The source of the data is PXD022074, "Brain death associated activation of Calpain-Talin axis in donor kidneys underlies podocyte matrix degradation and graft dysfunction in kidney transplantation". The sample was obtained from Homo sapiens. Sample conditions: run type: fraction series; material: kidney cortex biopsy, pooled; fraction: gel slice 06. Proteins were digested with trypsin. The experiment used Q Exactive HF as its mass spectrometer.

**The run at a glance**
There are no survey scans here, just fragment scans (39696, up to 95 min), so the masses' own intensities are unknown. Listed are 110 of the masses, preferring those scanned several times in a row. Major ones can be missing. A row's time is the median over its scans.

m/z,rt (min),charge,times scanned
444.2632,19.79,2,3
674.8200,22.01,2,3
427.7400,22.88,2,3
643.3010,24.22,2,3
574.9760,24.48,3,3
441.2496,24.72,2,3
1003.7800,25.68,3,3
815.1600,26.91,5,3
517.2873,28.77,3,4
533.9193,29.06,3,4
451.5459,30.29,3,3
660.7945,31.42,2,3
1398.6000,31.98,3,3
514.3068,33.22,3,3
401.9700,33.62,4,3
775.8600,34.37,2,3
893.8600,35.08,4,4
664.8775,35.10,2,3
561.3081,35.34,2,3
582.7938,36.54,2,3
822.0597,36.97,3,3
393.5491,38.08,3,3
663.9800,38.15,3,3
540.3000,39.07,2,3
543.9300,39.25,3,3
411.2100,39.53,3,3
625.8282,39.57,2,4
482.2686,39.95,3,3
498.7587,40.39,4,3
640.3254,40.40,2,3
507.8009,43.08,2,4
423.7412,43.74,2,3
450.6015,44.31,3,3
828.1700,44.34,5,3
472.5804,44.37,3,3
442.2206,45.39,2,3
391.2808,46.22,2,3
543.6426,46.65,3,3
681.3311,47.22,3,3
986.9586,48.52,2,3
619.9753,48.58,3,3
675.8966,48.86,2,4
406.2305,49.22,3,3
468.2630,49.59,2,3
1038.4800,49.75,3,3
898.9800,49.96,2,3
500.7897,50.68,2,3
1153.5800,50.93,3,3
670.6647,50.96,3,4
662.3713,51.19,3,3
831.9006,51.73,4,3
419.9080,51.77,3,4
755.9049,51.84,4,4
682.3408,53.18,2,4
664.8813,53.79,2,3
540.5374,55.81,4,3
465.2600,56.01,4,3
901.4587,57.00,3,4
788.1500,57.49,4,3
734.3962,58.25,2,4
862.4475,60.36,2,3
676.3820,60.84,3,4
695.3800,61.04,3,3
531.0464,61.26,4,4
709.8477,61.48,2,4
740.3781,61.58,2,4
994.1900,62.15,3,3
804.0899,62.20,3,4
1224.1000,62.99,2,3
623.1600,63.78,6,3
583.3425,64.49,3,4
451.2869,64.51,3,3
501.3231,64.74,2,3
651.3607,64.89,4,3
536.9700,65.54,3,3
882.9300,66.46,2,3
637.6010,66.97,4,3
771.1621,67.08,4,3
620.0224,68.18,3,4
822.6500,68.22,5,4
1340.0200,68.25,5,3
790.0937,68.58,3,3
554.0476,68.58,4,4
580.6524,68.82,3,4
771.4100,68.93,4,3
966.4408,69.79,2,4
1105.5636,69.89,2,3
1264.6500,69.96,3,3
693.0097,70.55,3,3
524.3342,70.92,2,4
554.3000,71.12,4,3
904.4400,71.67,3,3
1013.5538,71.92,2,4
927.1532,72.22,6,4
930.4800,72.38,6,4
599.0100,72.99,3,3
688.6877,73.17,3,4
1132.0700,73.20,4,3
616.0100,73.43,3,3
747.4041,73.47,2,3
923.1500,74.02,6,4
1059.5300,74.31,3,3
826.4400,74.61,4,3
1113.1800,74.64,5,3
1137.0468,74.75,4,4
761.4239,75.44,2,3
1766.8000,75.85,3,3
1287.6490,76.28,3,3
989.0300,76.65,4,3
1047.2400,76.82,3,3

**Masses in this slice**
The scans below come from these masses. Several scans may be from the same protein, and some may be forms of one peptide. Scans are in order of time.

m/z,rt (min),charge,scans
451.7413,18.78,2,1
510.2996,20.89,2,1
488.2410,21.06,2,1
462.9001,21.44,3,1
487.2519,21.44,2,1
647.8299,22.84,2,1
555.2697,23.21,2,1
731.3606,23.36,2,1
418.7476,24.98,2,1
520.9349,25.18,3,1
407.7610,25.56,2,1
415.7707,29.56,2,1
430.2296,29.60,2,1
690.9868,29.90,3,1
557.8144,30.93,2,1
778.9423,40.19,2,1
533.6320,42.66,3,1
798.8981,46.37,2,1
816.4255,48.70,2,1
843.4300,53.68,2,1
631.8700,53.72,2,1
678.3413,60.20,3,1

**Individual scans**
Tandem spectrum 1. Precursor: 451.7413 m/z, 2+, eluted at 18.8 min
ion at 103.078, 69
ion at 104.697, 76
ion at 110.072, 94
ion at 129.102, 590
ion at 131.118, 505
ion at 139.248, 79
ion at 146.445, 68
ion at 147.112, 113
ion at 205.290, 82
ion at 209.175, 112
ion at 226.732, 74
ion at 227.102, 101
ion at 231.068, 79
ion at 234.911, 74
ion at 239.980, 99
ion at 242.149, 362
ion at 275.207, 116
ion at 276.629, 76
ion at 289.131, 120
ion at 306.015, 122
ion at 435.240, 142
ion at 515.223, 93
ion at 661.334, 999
ID: LQPEC[Carbamidomethyl]KK
Estimated confidence: probable
From: Golgi apparatus protein 1 (GLG1, Q92896)
Fragment matches: 129.10 [y1-H2O], 147.11 [y1], 227.10 [internal PE], 242.15 [b2], 275.21 [y2], 289.13 [internal C[Carbamidomethyl]K], 435.24 [y3], 515.22 [internal PEC[Carbamidomethyl]K], 661.33 [y5]

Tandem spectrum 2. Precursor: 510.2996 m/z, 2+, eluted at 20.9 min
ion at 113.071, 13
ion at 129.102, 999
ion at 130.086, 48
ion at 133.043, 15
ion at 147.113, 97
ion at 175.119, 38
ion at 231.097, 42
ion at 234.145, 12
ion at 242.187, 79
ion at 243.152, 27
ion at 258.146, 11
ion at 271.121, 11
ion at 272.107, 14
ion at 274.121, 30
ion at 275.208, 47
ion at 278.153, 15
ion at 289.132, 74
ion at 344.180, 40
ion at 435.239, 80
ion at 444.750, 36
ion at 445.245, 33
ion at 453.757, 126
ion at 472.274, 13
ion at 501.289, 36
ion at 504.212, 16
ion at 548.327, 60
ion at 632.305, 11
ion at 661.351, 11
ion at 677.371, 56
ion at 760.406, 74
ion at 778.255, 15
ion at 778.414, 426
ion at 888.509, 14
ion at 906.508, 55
ID: IKTELC[Carbamidomethyl]KK
Estimated confidence: confident
From: Golgi apparatus protein 1 (GLG1, Q92896)
Fragment matches: 129.10 [y1-H2O], 130.09 [y1-NH3], 133.04 [imm(C(cam))], 147.11 [y1], 231.10 [internal TE], 242.19 [b2], 274.12 [internal LC[Carbamidomethyl]], 275.21 [y2], 289.13 [internal C[Carbamidomethyl]K], 344.18 [internal TEL], 435.24 [y3], 444.75 [y7-H2O++], 445.25 [y7-NH3++], 453.76 [y7++], 472.27 [b4], 504.21 [internal TELC[Carbamidomethyl]], 548.33 [y4], 677.37 [y5], 760.41 [y6-H2O], 778.41 [y6], 906.51 [y7]

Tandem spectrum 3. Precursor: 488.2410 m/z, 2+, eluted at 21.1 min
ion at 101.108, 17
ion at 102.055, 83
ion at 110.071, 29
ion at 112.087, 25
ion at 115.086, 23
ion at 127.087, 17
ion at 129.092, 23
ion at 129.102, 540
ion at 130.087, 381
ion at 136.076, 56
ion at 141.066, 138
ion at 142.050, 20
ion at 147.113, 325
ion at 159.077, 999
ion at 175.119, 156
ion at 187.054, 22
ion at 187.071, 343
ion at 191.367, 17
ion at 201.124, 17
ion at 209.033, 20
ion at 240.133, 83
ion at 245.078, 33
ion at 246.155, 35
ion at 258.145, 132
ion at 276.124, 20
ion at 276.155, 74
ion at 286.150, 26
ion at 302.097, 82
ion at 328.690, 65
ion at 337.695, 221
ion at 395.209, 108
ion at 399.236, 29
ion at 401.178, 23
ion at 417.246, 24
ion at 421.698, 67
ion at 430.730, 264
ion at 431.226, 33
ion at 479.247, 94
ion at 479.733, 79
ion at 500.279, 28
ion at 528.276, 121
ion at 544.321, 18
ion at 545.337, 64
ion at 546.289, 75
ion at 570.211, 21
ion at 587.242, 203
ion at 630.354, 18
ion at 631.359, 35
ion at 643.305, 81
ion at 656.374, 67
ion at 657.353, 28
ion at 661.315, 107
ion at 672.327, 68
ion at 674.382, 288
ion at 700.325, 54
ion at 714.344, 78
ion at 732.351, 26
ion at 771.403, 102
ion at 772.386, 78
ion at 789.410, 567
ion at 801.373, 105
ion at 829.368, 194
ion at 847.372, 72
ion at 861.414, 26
ID: DADERIEK
Estimated confidence: confident
From: Dynactin subunit 1 (DCTN1, Q14203)
Fragment matches: 101.11 [imm(K)], 102.06 [imm(E)], 112.09 [imm(R-NH3)], 129.10 [y1-H2O], 130.09 [y1-NH3], 147.11 [y1], 159.08 [a2], 187.07 [b2], 245.08 [internal DE], 258.15 [y2-H2O], 276.16 [y2], 286.15 [internal ER], 302.10 [b3], 328.69 [y5-H2O++], 337.70 [y5++], 395.21 [y6++], 399.24 [internal ERI], 401.18 [internal DER], 430.73 [y7++], 479.73 [precursor-NH3++], 528.28 [internal ERIE], 545.34 [y4], 570.21 [b5-NH3], 587.24 [b5], 656.37 [y5-H2O], 657.35 [y5-NH3], 672.33 [a6], 674.38 [y5], 700.33 [b6], 771.40 [y6-H2O], 772.39 [y6-NH3], 789.41 [y6], 801.37 [a7], 829.37 [b7]

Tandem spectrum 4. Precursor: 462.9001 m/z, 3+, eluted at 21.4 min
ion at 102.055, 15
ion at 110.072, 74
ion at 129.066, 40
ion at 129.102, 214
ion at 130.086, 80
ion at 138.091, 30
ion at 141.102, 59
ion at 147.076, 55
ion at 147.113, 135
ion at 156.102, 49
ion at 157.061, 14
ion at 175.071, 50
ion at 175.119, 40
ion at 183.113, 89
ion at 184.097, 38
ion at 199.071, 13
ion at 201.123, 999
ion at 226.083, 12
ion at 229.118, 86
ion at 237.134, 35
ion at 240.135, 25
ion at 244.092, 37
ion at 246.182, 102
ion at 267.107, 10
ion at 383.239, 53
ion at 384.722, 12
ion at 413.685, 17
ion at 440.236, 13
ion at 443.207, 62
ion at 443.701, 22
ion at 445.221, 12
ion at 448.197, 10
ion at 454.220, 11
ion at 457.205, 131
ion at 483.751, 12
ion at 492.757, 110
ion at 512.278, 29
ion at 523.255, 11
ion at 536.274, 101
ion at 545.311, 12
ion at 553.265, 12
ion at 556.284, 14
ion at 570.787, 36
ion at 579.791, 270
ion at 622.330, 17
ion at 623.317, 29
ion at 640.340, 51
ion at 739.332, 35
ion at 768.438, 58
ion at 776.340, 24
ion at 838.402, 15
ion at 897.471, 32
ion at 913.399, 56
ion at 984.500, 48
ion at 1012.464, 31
ID: DLSSSEKQEHVK
Estimated confidence: confident
From: Dynactin subunit 1 (DCTN1, Q14203)
Fragment matches: 102.06 [imm(E)], 110.07 [imm(H)], 129.10 [y1-H2O], 130.09 [y1-NH3], 147.08 [internal SS-CO], 147.11 [y1], 157.06 [internal SS-H2O], 175.07 [internal SS], 201.12 [a2], 229.12 [b2], 237.13 [internal HV], 246.18 [y2], 267.11 [internal EH], 383.24 [y3], 384.72 [y6++], 440.24 [y7-H2O++], 483.75 [y8-H2O++], 492.76 [y8++], 512.28 [y4], 536.27 [y9++], 570.79 [y10-H2O++], 579.79 [y10++], 622.33 [y5-H2O], 623.32 [y5-NH3], 640.34 [y5], 768.44 [y6], 897.47 [y7], 984.50 [y8]

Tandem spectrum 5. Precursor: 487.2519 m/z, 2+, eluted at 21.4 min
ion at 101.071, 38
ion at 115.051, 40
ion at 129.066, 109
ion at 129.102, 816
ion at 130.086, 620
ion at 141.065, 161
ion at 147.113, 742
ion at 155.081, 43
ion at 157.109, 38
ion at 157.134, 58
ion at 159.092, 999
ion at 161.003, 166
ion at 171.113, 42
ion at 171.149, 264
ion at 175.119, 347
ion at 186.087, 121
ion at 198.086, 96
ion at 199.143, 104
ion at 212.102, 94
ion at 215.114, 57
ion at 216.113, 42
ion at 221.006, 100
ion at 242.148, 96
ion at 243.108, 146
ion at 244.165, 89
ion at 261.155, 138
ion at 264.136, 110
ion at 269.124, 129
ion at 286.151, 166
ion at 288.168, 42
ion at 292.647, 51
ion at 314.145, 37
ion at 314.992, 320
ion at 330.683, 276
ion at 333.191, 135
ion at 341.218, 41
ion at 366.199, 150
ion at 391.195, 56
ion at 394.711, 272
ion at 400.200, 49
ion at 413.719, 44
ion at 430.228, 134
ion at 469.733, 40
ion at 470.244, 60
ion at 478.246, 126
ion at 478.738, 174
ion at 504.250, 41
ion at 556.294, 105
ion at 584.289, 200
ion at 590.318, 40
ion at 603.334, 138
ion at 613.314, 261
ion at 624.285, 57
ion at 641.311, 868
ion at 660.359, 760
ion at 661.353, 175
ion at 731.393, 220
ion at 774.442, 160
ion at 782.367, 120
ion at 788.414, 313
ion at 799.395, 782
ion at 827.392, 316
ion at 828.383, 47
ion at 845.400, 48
ID: no reliable match

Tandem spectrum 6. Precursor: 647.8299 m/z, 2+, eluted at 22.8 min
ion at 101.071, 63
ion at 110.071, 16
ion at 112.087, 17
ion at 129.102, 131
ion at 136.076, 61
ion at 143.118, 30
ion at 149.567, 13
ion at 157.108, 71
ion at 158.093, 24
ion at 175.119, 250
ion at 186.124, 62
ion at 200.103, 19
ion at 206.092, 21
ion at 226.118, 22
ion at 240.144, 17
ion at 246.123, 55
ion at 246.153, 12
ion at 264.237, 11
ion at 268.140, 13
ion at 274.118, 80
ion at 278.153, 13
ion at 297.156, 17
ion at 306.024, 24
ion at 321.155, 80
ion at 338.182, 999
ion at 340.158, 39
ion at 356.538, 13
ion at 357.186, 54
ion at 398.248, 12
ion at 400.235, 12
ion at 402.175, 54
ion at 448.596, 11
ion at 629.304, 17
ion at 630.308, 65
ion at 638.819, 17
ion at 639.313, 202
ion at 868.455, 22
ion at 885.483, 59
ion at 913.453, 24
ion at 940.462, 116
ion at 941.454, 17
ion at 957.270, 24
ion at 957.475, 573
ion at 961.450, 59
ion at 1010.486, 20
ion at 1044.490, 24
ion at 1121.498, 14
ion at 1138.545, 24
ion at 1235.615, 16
ID: RQITQNTDYR
Estimated confidence: confident
From: Golgi apparatus protein 1 (GLG1, Q92896)
Fragment matches: 101.07 [imm(Q)], 112.09 [imm(R-NH3)], 136.08 [imm(Y)], 157.11 [y1-H2O], 158.09 [y1-NH3], 175.12 [y1], 268.14 [b2-NH3], 321.16 [y2-NH3], 338.18 [y2], 398.25 [b3], 638.82 [precursor-H2O++], 639.31 [precursor-NH3++], 957.48 [b8], 1010.49 [y8], 1138.55 [y9]

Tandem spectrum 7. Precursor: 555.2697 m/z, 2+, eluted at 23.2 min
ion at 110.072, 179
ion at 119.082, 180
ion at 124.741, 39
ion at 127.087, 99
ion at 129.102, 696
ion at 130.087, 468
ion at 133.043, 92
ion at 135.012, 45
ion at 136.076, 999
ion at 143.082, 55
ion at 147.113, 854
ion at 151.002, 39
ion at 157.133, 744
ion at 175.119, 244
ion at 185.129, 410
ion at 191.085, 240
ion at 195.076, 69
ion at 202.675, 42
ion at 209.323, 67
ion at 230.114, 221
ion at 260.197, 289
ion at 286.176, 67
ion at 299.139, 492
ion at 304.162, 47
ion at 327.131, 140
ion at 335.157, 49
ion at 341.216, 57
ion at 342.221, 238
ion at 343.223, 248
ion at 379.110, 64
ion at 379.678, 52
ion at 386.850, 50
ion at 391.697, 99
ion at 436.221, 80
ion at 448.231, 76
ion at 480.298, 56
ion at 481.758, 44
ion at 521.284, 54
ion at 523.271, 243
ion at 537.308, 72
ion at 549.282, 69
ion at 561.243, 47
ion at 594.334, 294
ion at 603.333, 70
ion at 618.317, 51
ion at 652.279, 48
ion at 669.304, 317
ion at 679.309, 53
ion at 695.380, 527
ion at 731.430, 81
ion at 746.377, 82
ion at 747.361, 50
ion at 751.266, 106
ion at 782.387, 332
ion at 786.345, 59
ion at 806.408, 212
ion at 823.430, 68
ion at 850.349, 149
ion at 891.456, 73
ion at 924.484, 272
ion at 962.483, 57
ID: M[Oxidation]AC[Carbamidomethyl]KEDVLK
Estimated confidence: confident
From: Golgi apparatus protein 1 (GLG1, Q92896)
Fragment matches: 129.10 [y1-H2O], 130.09 [y1-NH3], 133.04 [imm(C(cam))], 147.11 [y1], 191.09 [a2], 260.20 [y2], 379.11 [b3], 481.76 [y8++], 523.27 [precursor-CH4SO++], 603.33 [y5], 731.43 [y6], 751.27 [b6], 786.35 [b7-CH4SO], 850.35 [b7], 891.46 [y7], 962.48 [y8]
Another precursor seems to contribute: ALTQTGGPHVK (2+, m/z 554.81): 185.13 [b2], 286.18 [b3], 594.33 [y6], 695.38 [y7], 924.48 [y9]

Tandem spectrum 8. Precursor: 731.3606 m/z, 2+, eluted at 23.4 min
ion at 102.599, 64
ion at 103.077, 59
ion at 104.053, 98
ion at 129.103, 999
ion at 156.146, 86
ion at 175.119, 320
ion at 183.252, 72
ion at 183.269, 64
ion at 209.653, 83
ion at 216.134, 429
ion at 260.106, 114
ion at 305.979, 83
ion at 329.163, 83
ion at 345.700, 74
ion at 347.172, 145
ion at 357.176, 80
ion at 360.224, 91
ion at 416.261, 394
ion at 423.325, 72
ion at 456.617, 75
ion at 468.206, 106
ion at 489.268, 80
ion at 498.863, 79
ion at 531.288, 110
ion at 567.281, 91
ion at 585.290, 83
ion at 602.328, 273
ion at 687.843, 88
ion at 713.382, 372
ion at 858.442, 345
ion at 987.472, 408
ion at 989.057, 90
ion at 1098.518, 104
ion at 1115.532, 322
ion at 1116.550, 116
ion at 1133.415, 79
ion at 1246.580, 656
ID: SKMQEQQADLQR
Estimated confidence: confident
From: Dynactin subunit 1 (DCTN1, Q14203)
Fragment matches: 104.05 [imm(M)], 175.12 [y1], 216.13 [b2], 260.11 [internal MQ], 329.16 [b3-H2O], 347.17 [b3], 357.18 [internal DLQ], 416.26 [y3], 531.29 [y4], 602.33 [y5], 687.84 [y11++], 858.44 [y7], 1098.52 [y9-NH3], 1115.53 [y9], 1246.58 [y10]

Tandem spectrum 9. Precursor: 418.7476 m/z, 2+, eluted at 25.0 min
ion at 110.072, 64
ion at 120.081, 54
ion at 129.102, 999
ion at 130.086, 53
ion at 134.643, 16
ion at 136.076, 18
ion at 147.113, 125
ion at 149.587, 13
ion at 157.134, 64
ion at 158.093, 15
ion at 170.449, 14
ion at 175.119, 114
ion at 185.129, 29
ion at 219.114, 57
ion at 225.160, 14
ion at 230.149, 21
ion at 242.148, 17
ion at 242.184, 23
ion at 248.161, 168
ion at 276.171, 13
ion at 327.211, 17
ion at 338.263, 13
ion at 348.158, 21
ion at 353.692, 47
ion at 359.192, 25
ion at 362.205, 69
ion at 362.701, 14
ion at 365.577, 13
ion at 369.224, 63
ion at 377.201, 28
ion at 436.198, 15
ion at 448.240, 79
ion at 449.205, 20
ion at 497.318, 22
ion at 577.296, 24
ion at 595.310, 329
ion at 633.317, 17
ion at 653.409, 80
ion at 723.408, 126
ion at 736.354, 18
ID: IKFAETK
Estimated confidence: confident
From: Dynactin subunit 1 (DCTN1, Q14203)
Fragment matches: 120.08 [imm(F)], 129.10 [y1-H2O], 130.09 [y1-NH3], 147.11 [y1], 219.11 [internal FA], 225.16 [b2-NH3], 230.15 [y2-H2O], 242.18 [b2], 248.16 [y2], 276.17 [internal KF], 348.16 [internal FAE], 353.69 [y6-NH3++], 359.19 [y3-H2O], 362.21 [y6++], 377.20 [y3], 448.24 [y4], 449.21 [internal FAET], 577.30 [y5-H2O], 595.31 [y5], 723.41 [y6]

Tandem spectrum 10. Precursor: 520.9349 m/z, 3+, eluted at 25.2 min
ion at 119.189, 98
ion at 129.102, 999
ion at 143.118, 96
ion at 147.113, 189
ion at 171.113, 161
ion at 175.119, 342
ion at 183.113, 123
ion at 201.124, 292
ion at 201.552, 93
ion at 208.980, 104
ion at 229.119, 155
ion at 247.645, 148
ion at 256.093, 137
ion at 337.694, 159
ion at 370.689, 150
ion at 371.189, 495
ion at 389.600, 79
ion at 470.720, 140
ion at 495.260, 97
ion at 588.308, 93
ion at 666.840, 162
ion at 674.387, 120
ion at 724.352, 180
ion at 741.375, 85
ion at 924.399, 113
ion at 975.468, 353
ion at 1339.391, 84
Against scan 3, the neutral mass is about 585.32 Da heavier. The peaks in common include that scan's y1, y5 and y5++.
ID: LDSAAKDADERIEK
Estimated confidence: probable
From: Dynactin subunit 1 (DCTN1, Q14203)
Fragment matches: 129.10 [y1-H2O], 147.11 [y1], 201.12 [a2], 229.12 [b2], 337.69 [y5++], 666.84 [y12++], 674.39 [y5], 724.35 [y13++], 975.47 [y8]

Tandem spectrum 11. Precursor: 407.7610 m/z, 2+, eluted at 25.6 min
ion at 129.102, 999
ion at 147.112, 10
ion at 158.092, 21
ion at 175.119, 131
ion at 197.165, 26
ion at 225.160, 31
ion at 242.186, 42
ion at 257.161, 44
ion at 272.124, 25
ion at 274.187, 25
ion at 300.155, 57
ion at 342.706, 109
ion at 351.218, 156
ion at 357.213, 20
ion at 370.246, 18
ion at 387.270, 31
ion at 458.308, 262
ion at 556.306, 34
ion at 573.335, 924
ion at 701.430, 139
ID: LKDALVR
Estimated confidence: confident
From: Dynactin subunit 1 (DCTN1, Q14203)
Fragment matches: 158.09 [y1-NH3], 175.12 [y1], 225.16 [b2-NH3], 242.19 [b2], 257.16 [y2-NH3], 274.19 [y2], 300.16 [internal DAL], 342.71 [y6-NH3++], 351.22 [y6++], 357.21 [b3], 370.25 [y3-NH3], 387.27 [y3], 458.31 [y4], 556.31 [y5-NH3], 573.34 [y5], 701.43 [y6]

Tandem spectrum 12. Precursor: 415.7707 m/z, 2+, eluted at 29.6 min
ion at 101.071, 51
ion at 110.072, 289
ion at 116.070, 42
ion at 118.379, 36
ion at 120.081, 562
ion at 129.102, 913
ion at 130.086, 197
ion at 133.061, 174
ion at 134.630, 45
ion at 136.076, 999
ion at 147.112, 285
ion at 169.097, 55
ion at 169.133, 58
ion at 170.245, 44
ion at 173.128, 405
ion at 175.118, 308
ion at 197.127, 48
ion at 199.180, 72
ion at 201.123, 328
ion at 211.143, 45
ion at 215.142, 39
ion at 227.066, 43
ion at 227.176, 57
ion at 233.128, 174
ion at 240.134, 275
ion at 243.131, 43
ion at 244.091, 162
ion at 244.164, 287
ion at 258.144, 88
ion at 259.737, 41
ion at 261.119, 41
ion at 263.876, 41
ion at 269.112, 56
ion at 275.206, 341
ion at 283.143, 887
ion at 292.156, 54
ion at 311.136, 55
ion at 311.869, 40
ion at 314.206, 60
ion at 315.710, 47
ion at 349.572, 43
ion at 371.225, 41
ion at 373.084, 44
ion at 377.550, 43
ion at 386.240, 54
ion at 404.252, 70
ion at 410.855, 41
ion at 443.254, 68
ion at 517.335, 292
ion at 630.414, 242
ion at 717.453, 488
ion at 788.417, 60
ID: LSLLEKK
Estimated confidence: confident
From: Dynactin subunit 1 (DCTN1, Q14203)
Fragment matches: 129.10 [y1-H2O], 130.09 [y1-NH3], 147.11 [y1], 173.13 [a2], 201.12 [b2], 275.21 [y2], 314.21 [b3], 315.71 [y5++], 371.23 [internal LEK], 386.24 [y3-H2O], 404.25 [y3], 517.34 [y4], 630.41 [y5], 717.45 [y6]

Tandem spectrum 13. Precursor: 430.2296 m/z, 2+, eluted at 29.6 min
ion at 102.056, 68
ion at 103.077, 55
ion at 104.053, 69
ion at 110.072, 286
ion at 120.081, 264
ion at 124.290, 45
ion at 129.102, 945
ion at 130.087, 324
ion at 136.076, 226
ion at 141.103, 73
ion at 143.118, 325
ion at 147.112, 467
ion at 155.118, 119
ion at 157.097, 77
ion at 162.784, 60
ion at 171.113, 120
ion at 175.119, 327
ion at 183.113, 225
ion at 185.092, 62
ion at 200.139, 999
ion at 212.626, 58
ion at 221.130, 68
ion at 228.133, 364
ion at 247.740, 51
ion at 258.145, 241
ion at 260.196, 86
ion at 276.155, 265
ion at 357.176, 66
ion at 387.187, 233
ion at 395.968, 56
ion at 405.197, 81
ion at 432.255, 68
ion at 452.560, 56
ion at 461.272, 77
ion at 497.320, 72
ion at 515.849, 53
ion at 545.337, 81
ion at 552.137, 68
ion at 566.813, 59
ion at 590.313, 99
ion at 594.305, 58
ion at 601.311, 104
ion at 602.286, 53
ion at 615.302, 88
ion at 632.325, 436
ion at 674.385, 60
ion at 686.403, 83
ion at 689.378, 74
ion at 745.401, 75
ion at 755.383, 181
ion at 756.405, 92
ID: NLNLEEK
Estimated confidence: probable
From: Dynactin subunit 1 (DCTN1, Q14203)
Fragment matches: 102.06 [imm(E)], 129.10 [y1-H2O], 130.09 [y1-NH3], 147.11 [y1], 200.14 [a2], 228.13 [b2], 258.15 [y2-H2O], 276.16 [y2], 357.18 [internal NLE], 387.19 [y3-H2O], 405.20 [y3], 615.30 [y5-NH3], 632.33 [y5], 745.40 [y6]

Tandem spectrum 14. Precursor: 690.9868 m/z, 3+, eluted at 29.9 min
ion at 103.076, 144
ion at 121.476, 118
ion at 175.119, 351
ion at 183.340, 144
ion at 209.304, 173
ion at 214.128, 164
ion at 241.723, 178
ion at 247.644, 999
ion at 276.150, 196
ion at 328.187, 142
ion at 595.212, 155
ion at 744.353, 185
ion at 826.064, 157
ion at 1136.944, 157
ID: GRQVSSEC[Carbamidomethyl]QGEMLDYRR
Estimated confidence: probable
From: Golgi apparatus protein 1 (GLG1, Q92896)
Fragment matches: 175.12 [y1], 214.13 [b2], 247.64 [y3++], 744.35 [b7]

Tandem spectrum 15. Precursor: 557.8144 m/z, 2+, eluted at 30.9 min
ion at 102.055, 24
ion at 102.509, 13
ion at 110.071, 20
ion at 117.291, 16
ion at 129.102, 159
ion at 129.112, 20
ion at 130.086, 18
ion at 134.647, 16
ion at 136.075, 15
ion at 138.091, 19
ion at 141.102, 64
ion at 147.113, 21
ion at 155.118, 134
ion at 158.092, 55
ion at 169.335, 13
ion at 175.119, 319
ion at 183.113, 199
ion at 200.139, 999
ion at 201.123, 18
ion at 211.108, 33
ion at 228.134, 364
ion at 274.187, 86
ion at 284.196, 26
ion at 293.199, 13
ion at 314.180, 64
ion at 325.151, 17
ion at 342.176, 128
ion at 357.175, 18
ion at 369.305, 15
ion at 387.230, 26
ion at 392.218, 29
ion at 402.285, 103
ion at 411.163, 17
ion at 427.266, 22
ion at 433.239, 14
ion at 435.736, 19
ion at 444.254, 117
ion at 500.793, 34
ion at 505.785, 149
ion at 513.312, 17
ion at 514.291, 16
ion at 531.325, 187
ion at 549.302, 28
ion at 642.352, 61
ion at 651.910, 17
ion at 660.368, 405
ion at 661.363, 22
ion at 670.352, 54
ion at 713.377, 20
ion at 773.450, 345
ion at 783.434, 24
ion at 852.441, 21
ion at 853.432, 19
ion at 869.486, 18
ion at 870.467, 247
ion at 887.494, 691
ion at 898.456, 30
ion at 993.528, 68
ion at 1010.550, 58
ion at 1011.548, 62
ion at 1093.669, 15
Compared with scan 13, this peptide measures about 255.17 Da heavier. The peaks in common include scan 13's b2. Shifted by that mass: scan 13's y1 to 402.29 (y3 here), y2 to 531.33 (y4 here), y3 to 660.37 (y5 here), y5 to 887.49 (y7 here).
ID: NLNLEEKVR
Estimated confidence: confident
From: Dynactin subunit 1 (DCTN1, Q14203)
Fragment matches: 102.06 [imm(E)], 129.11 [imm(R)], 158.09 [y1-NH3], 175.12 [y1], 200.14 [a2], 211.11 [b2-NH3], 228.13 [b2], 274.19 [y2], 314.18 [a3], 325.15 [b3-NH3], 342.18 [b3], 357.18 [internal NLE], 387.23 [y6++], 402.29 [y3], 435.74 [y7-NH3++], 444.25 [y7++], 500.79 [y8++], 513.31 [y4-H2O], 531.33 [y4], 549.30 [precursor-NH3++], 642.35 [y5-H2O], 660.37 [y5], 773.45 [y6], 869.49 [y7-H2O], 870.47 [y7-NH3], 887.49 [y7]

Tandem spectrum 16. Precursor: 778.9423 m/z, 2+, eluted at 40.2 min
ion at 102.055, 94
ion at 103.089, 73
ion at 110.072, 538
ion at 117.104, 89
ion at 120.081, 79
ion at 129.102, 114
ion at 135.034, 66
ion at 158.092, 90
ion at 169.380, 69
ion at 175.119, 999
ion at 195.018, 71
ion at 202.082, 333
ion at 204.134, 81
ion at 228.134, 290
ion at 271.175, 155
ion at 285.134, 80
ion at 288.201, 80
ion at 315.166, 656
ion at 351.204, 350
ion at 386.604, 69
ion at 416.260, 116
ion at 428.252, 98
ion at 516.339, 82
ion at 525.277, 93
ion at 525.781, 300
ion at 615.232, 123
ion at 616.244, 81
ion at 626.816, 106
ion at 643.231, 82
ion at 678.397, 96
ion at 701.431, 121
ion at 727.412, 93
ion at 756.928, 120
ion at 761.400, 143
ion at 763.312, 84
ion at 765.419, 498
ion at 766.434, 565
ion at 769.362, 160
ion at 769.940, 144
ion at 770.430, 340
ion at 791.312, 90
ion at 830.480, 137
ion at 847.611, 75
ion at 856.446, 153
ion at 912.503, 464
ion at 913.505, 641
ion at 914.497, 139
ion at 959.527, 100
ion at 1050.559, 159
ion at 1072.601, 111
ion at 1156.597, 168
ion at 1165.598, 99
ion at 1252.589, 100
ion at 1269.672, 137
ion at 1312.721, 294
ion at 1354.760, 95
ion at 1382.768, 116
ID: VQTRLEETQALLR
Estimated confidence: confident
From: Dynactin subunit 1 (DCTN1, Q14203)
Fragment matches: 102.06 [imm(E)], 158.09 [y1-NH3], 175.12 [y1], 228.13 [b2], 271.18 [y2-NH3], 288.20 [y2], 701.43 [y6], 727.41 [b6], 769.94 [precursor-H2O++], 770.43 [precursor-NH3++], 830.48 [y7], 856.45 [b7], 959.53 [y8], 1072.60 [y9], 1156.60 [b10], 1269.67 [b11], 1312.72 [y11-NH3], 1382.77 [b12]

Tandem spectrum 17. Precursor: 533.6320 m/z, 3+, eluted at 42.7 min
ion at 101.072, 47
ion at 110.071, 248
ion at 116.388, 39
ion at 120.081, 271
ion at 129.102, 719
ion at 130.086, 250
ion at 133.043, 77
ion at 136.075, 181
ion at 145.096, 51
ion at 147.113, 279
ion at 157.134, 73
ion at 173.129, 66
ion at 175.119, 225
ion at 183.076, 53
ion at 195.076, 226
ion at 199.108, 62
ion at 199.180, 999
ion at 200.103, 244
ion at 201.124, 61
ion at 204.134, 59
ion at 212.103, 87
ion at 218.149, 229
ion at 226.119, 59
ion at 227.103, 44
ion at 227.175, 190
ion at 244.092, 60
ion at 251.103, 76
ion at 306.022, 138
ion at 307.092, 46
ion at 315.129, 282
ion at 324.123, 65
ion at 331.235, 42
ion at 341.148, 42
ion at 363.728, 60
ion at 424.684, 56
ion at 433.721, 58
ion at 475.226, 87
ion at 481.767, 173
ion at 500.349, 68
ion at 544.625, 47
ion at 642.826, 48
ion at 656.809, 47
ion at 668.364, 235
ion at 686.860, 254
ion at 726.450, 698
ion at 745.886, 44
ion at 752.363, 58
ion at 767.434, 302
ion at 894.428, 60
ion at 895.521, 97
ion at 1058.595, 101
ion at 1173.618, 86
ID: LIAQDYKVSYSLAK
Estimated confidence: confident
From: Golgi apparatus protein 1 (GLG1, Q92896)
Fragment matches: 101.07 [imm(Q)], 129.10 [y1-H2O], 130.09 [y1-NH3], 136.08 [imm(Y)], 147.11 [y1], 199.18 [a2], 200.10 [internal AQ], 201.12 [y2-NH3], 218.15 [y2], 227.18 [b2], 244.09 [internal QD], 251.10 [internal SY], 315.13 [internal AQD], 331.24 [y3], 642.83 [y11-NH3++], 668.36 [y6], 686.86 [y12++], 767.43 [y7], 895.52 [y8], 1058.60 [y9], 1173.62 [y10]

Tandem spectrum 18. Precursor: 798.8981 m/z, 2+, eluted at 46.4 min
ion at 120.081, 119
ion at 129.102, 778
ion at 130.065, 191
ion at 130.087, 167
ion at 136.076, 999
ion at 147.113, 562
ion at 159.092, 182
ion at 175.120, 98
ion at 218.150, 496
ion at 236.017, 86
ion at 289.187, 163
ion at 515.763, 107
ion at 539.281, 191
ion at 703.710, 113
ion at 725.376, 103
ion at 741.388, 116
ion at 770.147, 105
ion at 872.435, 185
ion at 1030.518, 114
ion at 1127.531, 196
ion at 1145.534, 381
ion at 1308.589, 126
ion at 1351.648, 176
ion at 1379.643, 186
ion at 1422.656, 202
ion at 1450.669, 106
ID: LNDRIEMWSYAAK
Estimated confidence: confident
From: Golgi apparatus protein 1 (GLG1, Q92896)
Fragment matches: 129.10 [y1-H2O], 130.09 [y1-NH3], 136.08 [imm(Y)], 147.11 [y1], 159.09 [imm(W)], 218.15 [y2], 289.19 [y3], 539.28 [y5], 725.38 [y6], 741.39 [b6], 872.44 [b7], 1127.53 [b9-H2O], 1145.53 [b9], 1308.59 [b10], 1351.65 [y11-H2O], 1379.64 [b11], 1450.67 [b12]

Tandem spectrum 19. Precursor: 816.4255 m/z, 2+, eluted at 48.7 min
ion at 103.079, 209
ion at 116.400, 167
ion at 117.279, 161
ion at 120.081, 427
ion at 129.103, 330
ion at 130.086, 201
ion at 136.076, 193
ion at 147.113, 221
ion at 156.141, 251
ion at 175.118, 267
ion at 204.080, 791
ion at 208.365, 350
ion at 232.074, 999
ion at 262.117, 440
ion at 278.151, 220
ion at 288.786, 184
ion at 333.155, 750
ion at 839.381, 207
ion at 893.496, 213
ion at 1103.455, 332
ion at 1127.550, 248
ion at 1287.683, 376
ID: C[Carbamidomethyl]AIGVTHFQLVQMK
Estimated confidence: probable
From: Golgi apparatus protein 1 (GLG1, Q92896)
Fragment matches: 120.08 [imm(F)], 129.10 [y1-H2O], 130.09 [y1-NH3], 147.11 [y1], 204.08 [a2], 232.07 [b2], 278.15 [y2], 893.50 [y7], 1127.55 [b10], 1287.68 [y11]

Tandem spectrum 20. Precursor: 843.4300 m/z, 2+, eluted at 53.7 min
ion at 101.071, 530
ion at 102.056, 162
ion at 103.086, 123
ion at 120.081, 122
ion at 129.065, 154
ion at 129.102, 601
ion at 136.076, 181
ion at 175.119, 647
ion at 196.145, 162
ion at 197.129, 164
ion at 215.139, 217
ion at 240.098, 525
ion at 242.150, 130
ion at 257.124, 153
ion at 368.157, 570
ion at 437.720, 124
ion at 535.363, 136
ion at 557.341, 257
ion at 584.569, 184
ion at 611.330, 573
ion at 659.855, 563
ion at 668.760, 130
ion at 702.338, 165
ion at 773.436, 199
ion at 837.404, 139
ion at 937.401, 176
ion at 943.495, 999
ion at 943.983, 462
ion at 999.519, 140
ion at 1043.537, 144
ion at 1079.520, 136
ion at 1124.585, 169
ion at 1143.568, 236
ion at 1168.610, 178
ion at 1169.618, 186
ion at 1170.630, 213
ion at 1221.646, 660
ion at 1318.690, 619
ID: [Gln->pyro-Glu]-QQQPPPETFDFKIK
Estimated confidence: probable
From: Dynactin subunit 1 (DCTN1, Q14203)
Fragment matches: 101.07 [imm(Q)], 102.06 [imm(E)], 120.08 [imm(F)], 129.10 [y1-H2O], 240.10 [b2], 368.16 [b3], 535.36 [y4], 611.33 [y10++], 659.86 [y11++], 1124.59 [y9], 1221.65 [y10], 1318.69 [y11]

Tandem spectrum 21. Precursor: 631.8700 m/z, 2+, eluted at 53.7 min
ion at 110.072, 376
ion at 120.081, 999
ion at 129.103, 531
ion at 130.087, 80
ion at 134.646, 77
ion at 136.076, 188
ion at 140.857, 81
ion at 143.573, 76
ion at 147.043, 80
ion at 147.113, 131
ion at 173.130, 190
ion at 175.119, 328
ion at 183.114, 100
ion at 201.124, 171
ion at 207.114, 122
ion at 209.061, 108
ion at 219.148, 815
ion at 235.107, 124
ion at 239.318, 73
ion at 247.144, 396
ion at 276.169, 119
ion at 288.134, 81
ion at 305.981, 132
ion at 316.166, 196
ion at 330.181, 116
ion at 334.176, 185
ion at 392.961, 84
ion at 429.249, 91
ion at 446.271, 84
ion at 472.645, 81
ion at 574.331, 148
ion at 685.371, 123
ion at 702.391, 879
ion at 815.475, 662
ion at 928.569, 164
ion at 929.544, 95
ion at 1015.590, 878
ID: KATKESGLISTK
Estimated confidence: likely
From: p21-activated protein kinase-interacting protein 1 (PAK1IP1, Q9NWT1), if the peptide is right
Fragment matches: 129.10 [y1-H2O], 130.09 [y1-NH3], 147.11 [y1], 183.11 [b2-NH3], 702.39 [b7], 815.48 [b8], 1015.59 [b10]

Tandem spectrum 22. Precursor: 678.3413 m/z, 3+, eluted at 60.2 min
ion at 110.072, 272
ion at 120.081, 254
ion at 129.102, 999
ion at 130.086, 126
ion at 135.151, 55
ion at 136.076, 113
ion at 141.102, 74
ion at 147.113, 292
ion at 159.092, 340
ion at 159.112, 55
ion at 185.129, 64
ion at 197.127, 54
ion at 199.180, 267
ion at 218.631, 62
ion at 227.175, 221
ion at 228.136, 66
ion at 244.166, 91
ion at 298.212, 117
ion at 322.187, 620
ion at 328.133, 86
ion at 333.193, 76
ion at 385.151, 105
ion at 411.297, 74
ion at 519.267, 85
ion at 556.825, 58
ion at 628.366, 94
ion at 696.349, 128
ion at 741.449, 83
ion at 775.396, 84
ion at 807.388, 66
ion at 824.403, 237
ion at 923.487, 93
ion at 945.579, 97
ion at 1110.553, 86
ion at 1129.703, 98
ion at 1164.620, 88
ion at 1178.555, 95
ID: C[Pyro-carbamidomethyl]AIGVTHFQLVQMKDFR
Estimated confidence: likely
From: Golgi apparatus protein 1 (GLG1, Q92896), if the peptide is right
Fragment matches: 110.07 [imm(H)], 120.08 [imm(F)], 322.19 [y2], 328.13 [b3], 385.15 [b4], 696.35 [y5], 775.40 [y12++], 807.39 [y6-NH3], 824.40 [y6], 923.49 [y7], 1110.55 [b10], 1164.62 [y9]

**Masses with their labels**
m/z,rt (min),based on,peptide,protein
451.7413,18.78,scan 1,LQPEC[Carbamidomethyl]KK,GLG1
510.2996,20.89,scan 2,IKTELC[Carbamidomethyl]KK,GLG1
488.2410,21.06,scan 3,DADERIEK,DCTN1
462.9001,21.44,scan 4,DLSSSEKQEHVK,DCTN1
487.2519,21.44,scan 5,unknown,-
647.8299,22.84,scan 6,RQITQNTDYR,GLG1
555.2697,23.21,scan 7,M[Oxidation]AC[Carbamidomethyl]KEDVLK,GLG1
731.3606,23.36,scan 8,SKMQEQQADLQR,DCTN1
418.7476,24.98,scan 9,IKFAETK,DCTN1
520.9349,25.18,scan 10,LDSAAKDADERIEK,DCTN1
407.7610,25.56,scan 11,LKDALVR,DCTN1
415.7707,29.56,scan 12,LSLLEKK,DCTN1
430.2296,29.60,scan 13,NLNLEEK,DCTN1
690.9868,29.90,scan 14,GRQVSSEC[Carbamidomethyl]QGEMLDYRR,GLG1
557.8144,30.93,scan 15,NLNLEEKVR,DCTN1
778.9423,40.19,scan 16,VQTRLEETQALLR,DCTN1
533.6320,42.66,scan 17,LIAQDYKVSYSLAK,GLG1
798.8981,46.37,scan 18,LNDRIEMWSYAAK,GLG1
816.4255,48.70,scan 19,C[Carbamidomethyl]AIGVTHFQLVQMK,GLG1
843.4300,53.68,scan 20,[Gln->pyro-Glu]-QQQPPPETFDFKIK,DCTN1
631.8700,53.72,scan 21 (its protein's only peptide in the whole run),KATKESGLISTK (uncertain),"PAK1IP1, if the peptide is right (rests on one peptide)"
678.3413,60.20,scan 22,C[Pyro-carbamidomethyl]AIGVTHFQLVQMKDFR (uncertain),"GLG1, if the peptide is right"

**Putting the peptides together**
- Scans 1, 2, 6, 7, 14, 17, 18 and 19: 8 peptides of Golgi apparatus protein 1 (GLG1, Q92896). These scans cover residues 361-374, 412-428, 734-747, 757-765, 924-933, 1041-1048, 1104-1110 and 1112-1124 of its 1179 residues. Scan 22 may belong here too.
- Scans 3, 4, 8, 9, 10, 11, 12, 13, 15, 16 and 20: 11 peptides of Dynactin subunit 1 (DCTN1, Q14203). These scans cover residues 263-274, 370-376, 379-390, 447-455, 545-563 and 973-1006 of its 1278 residues.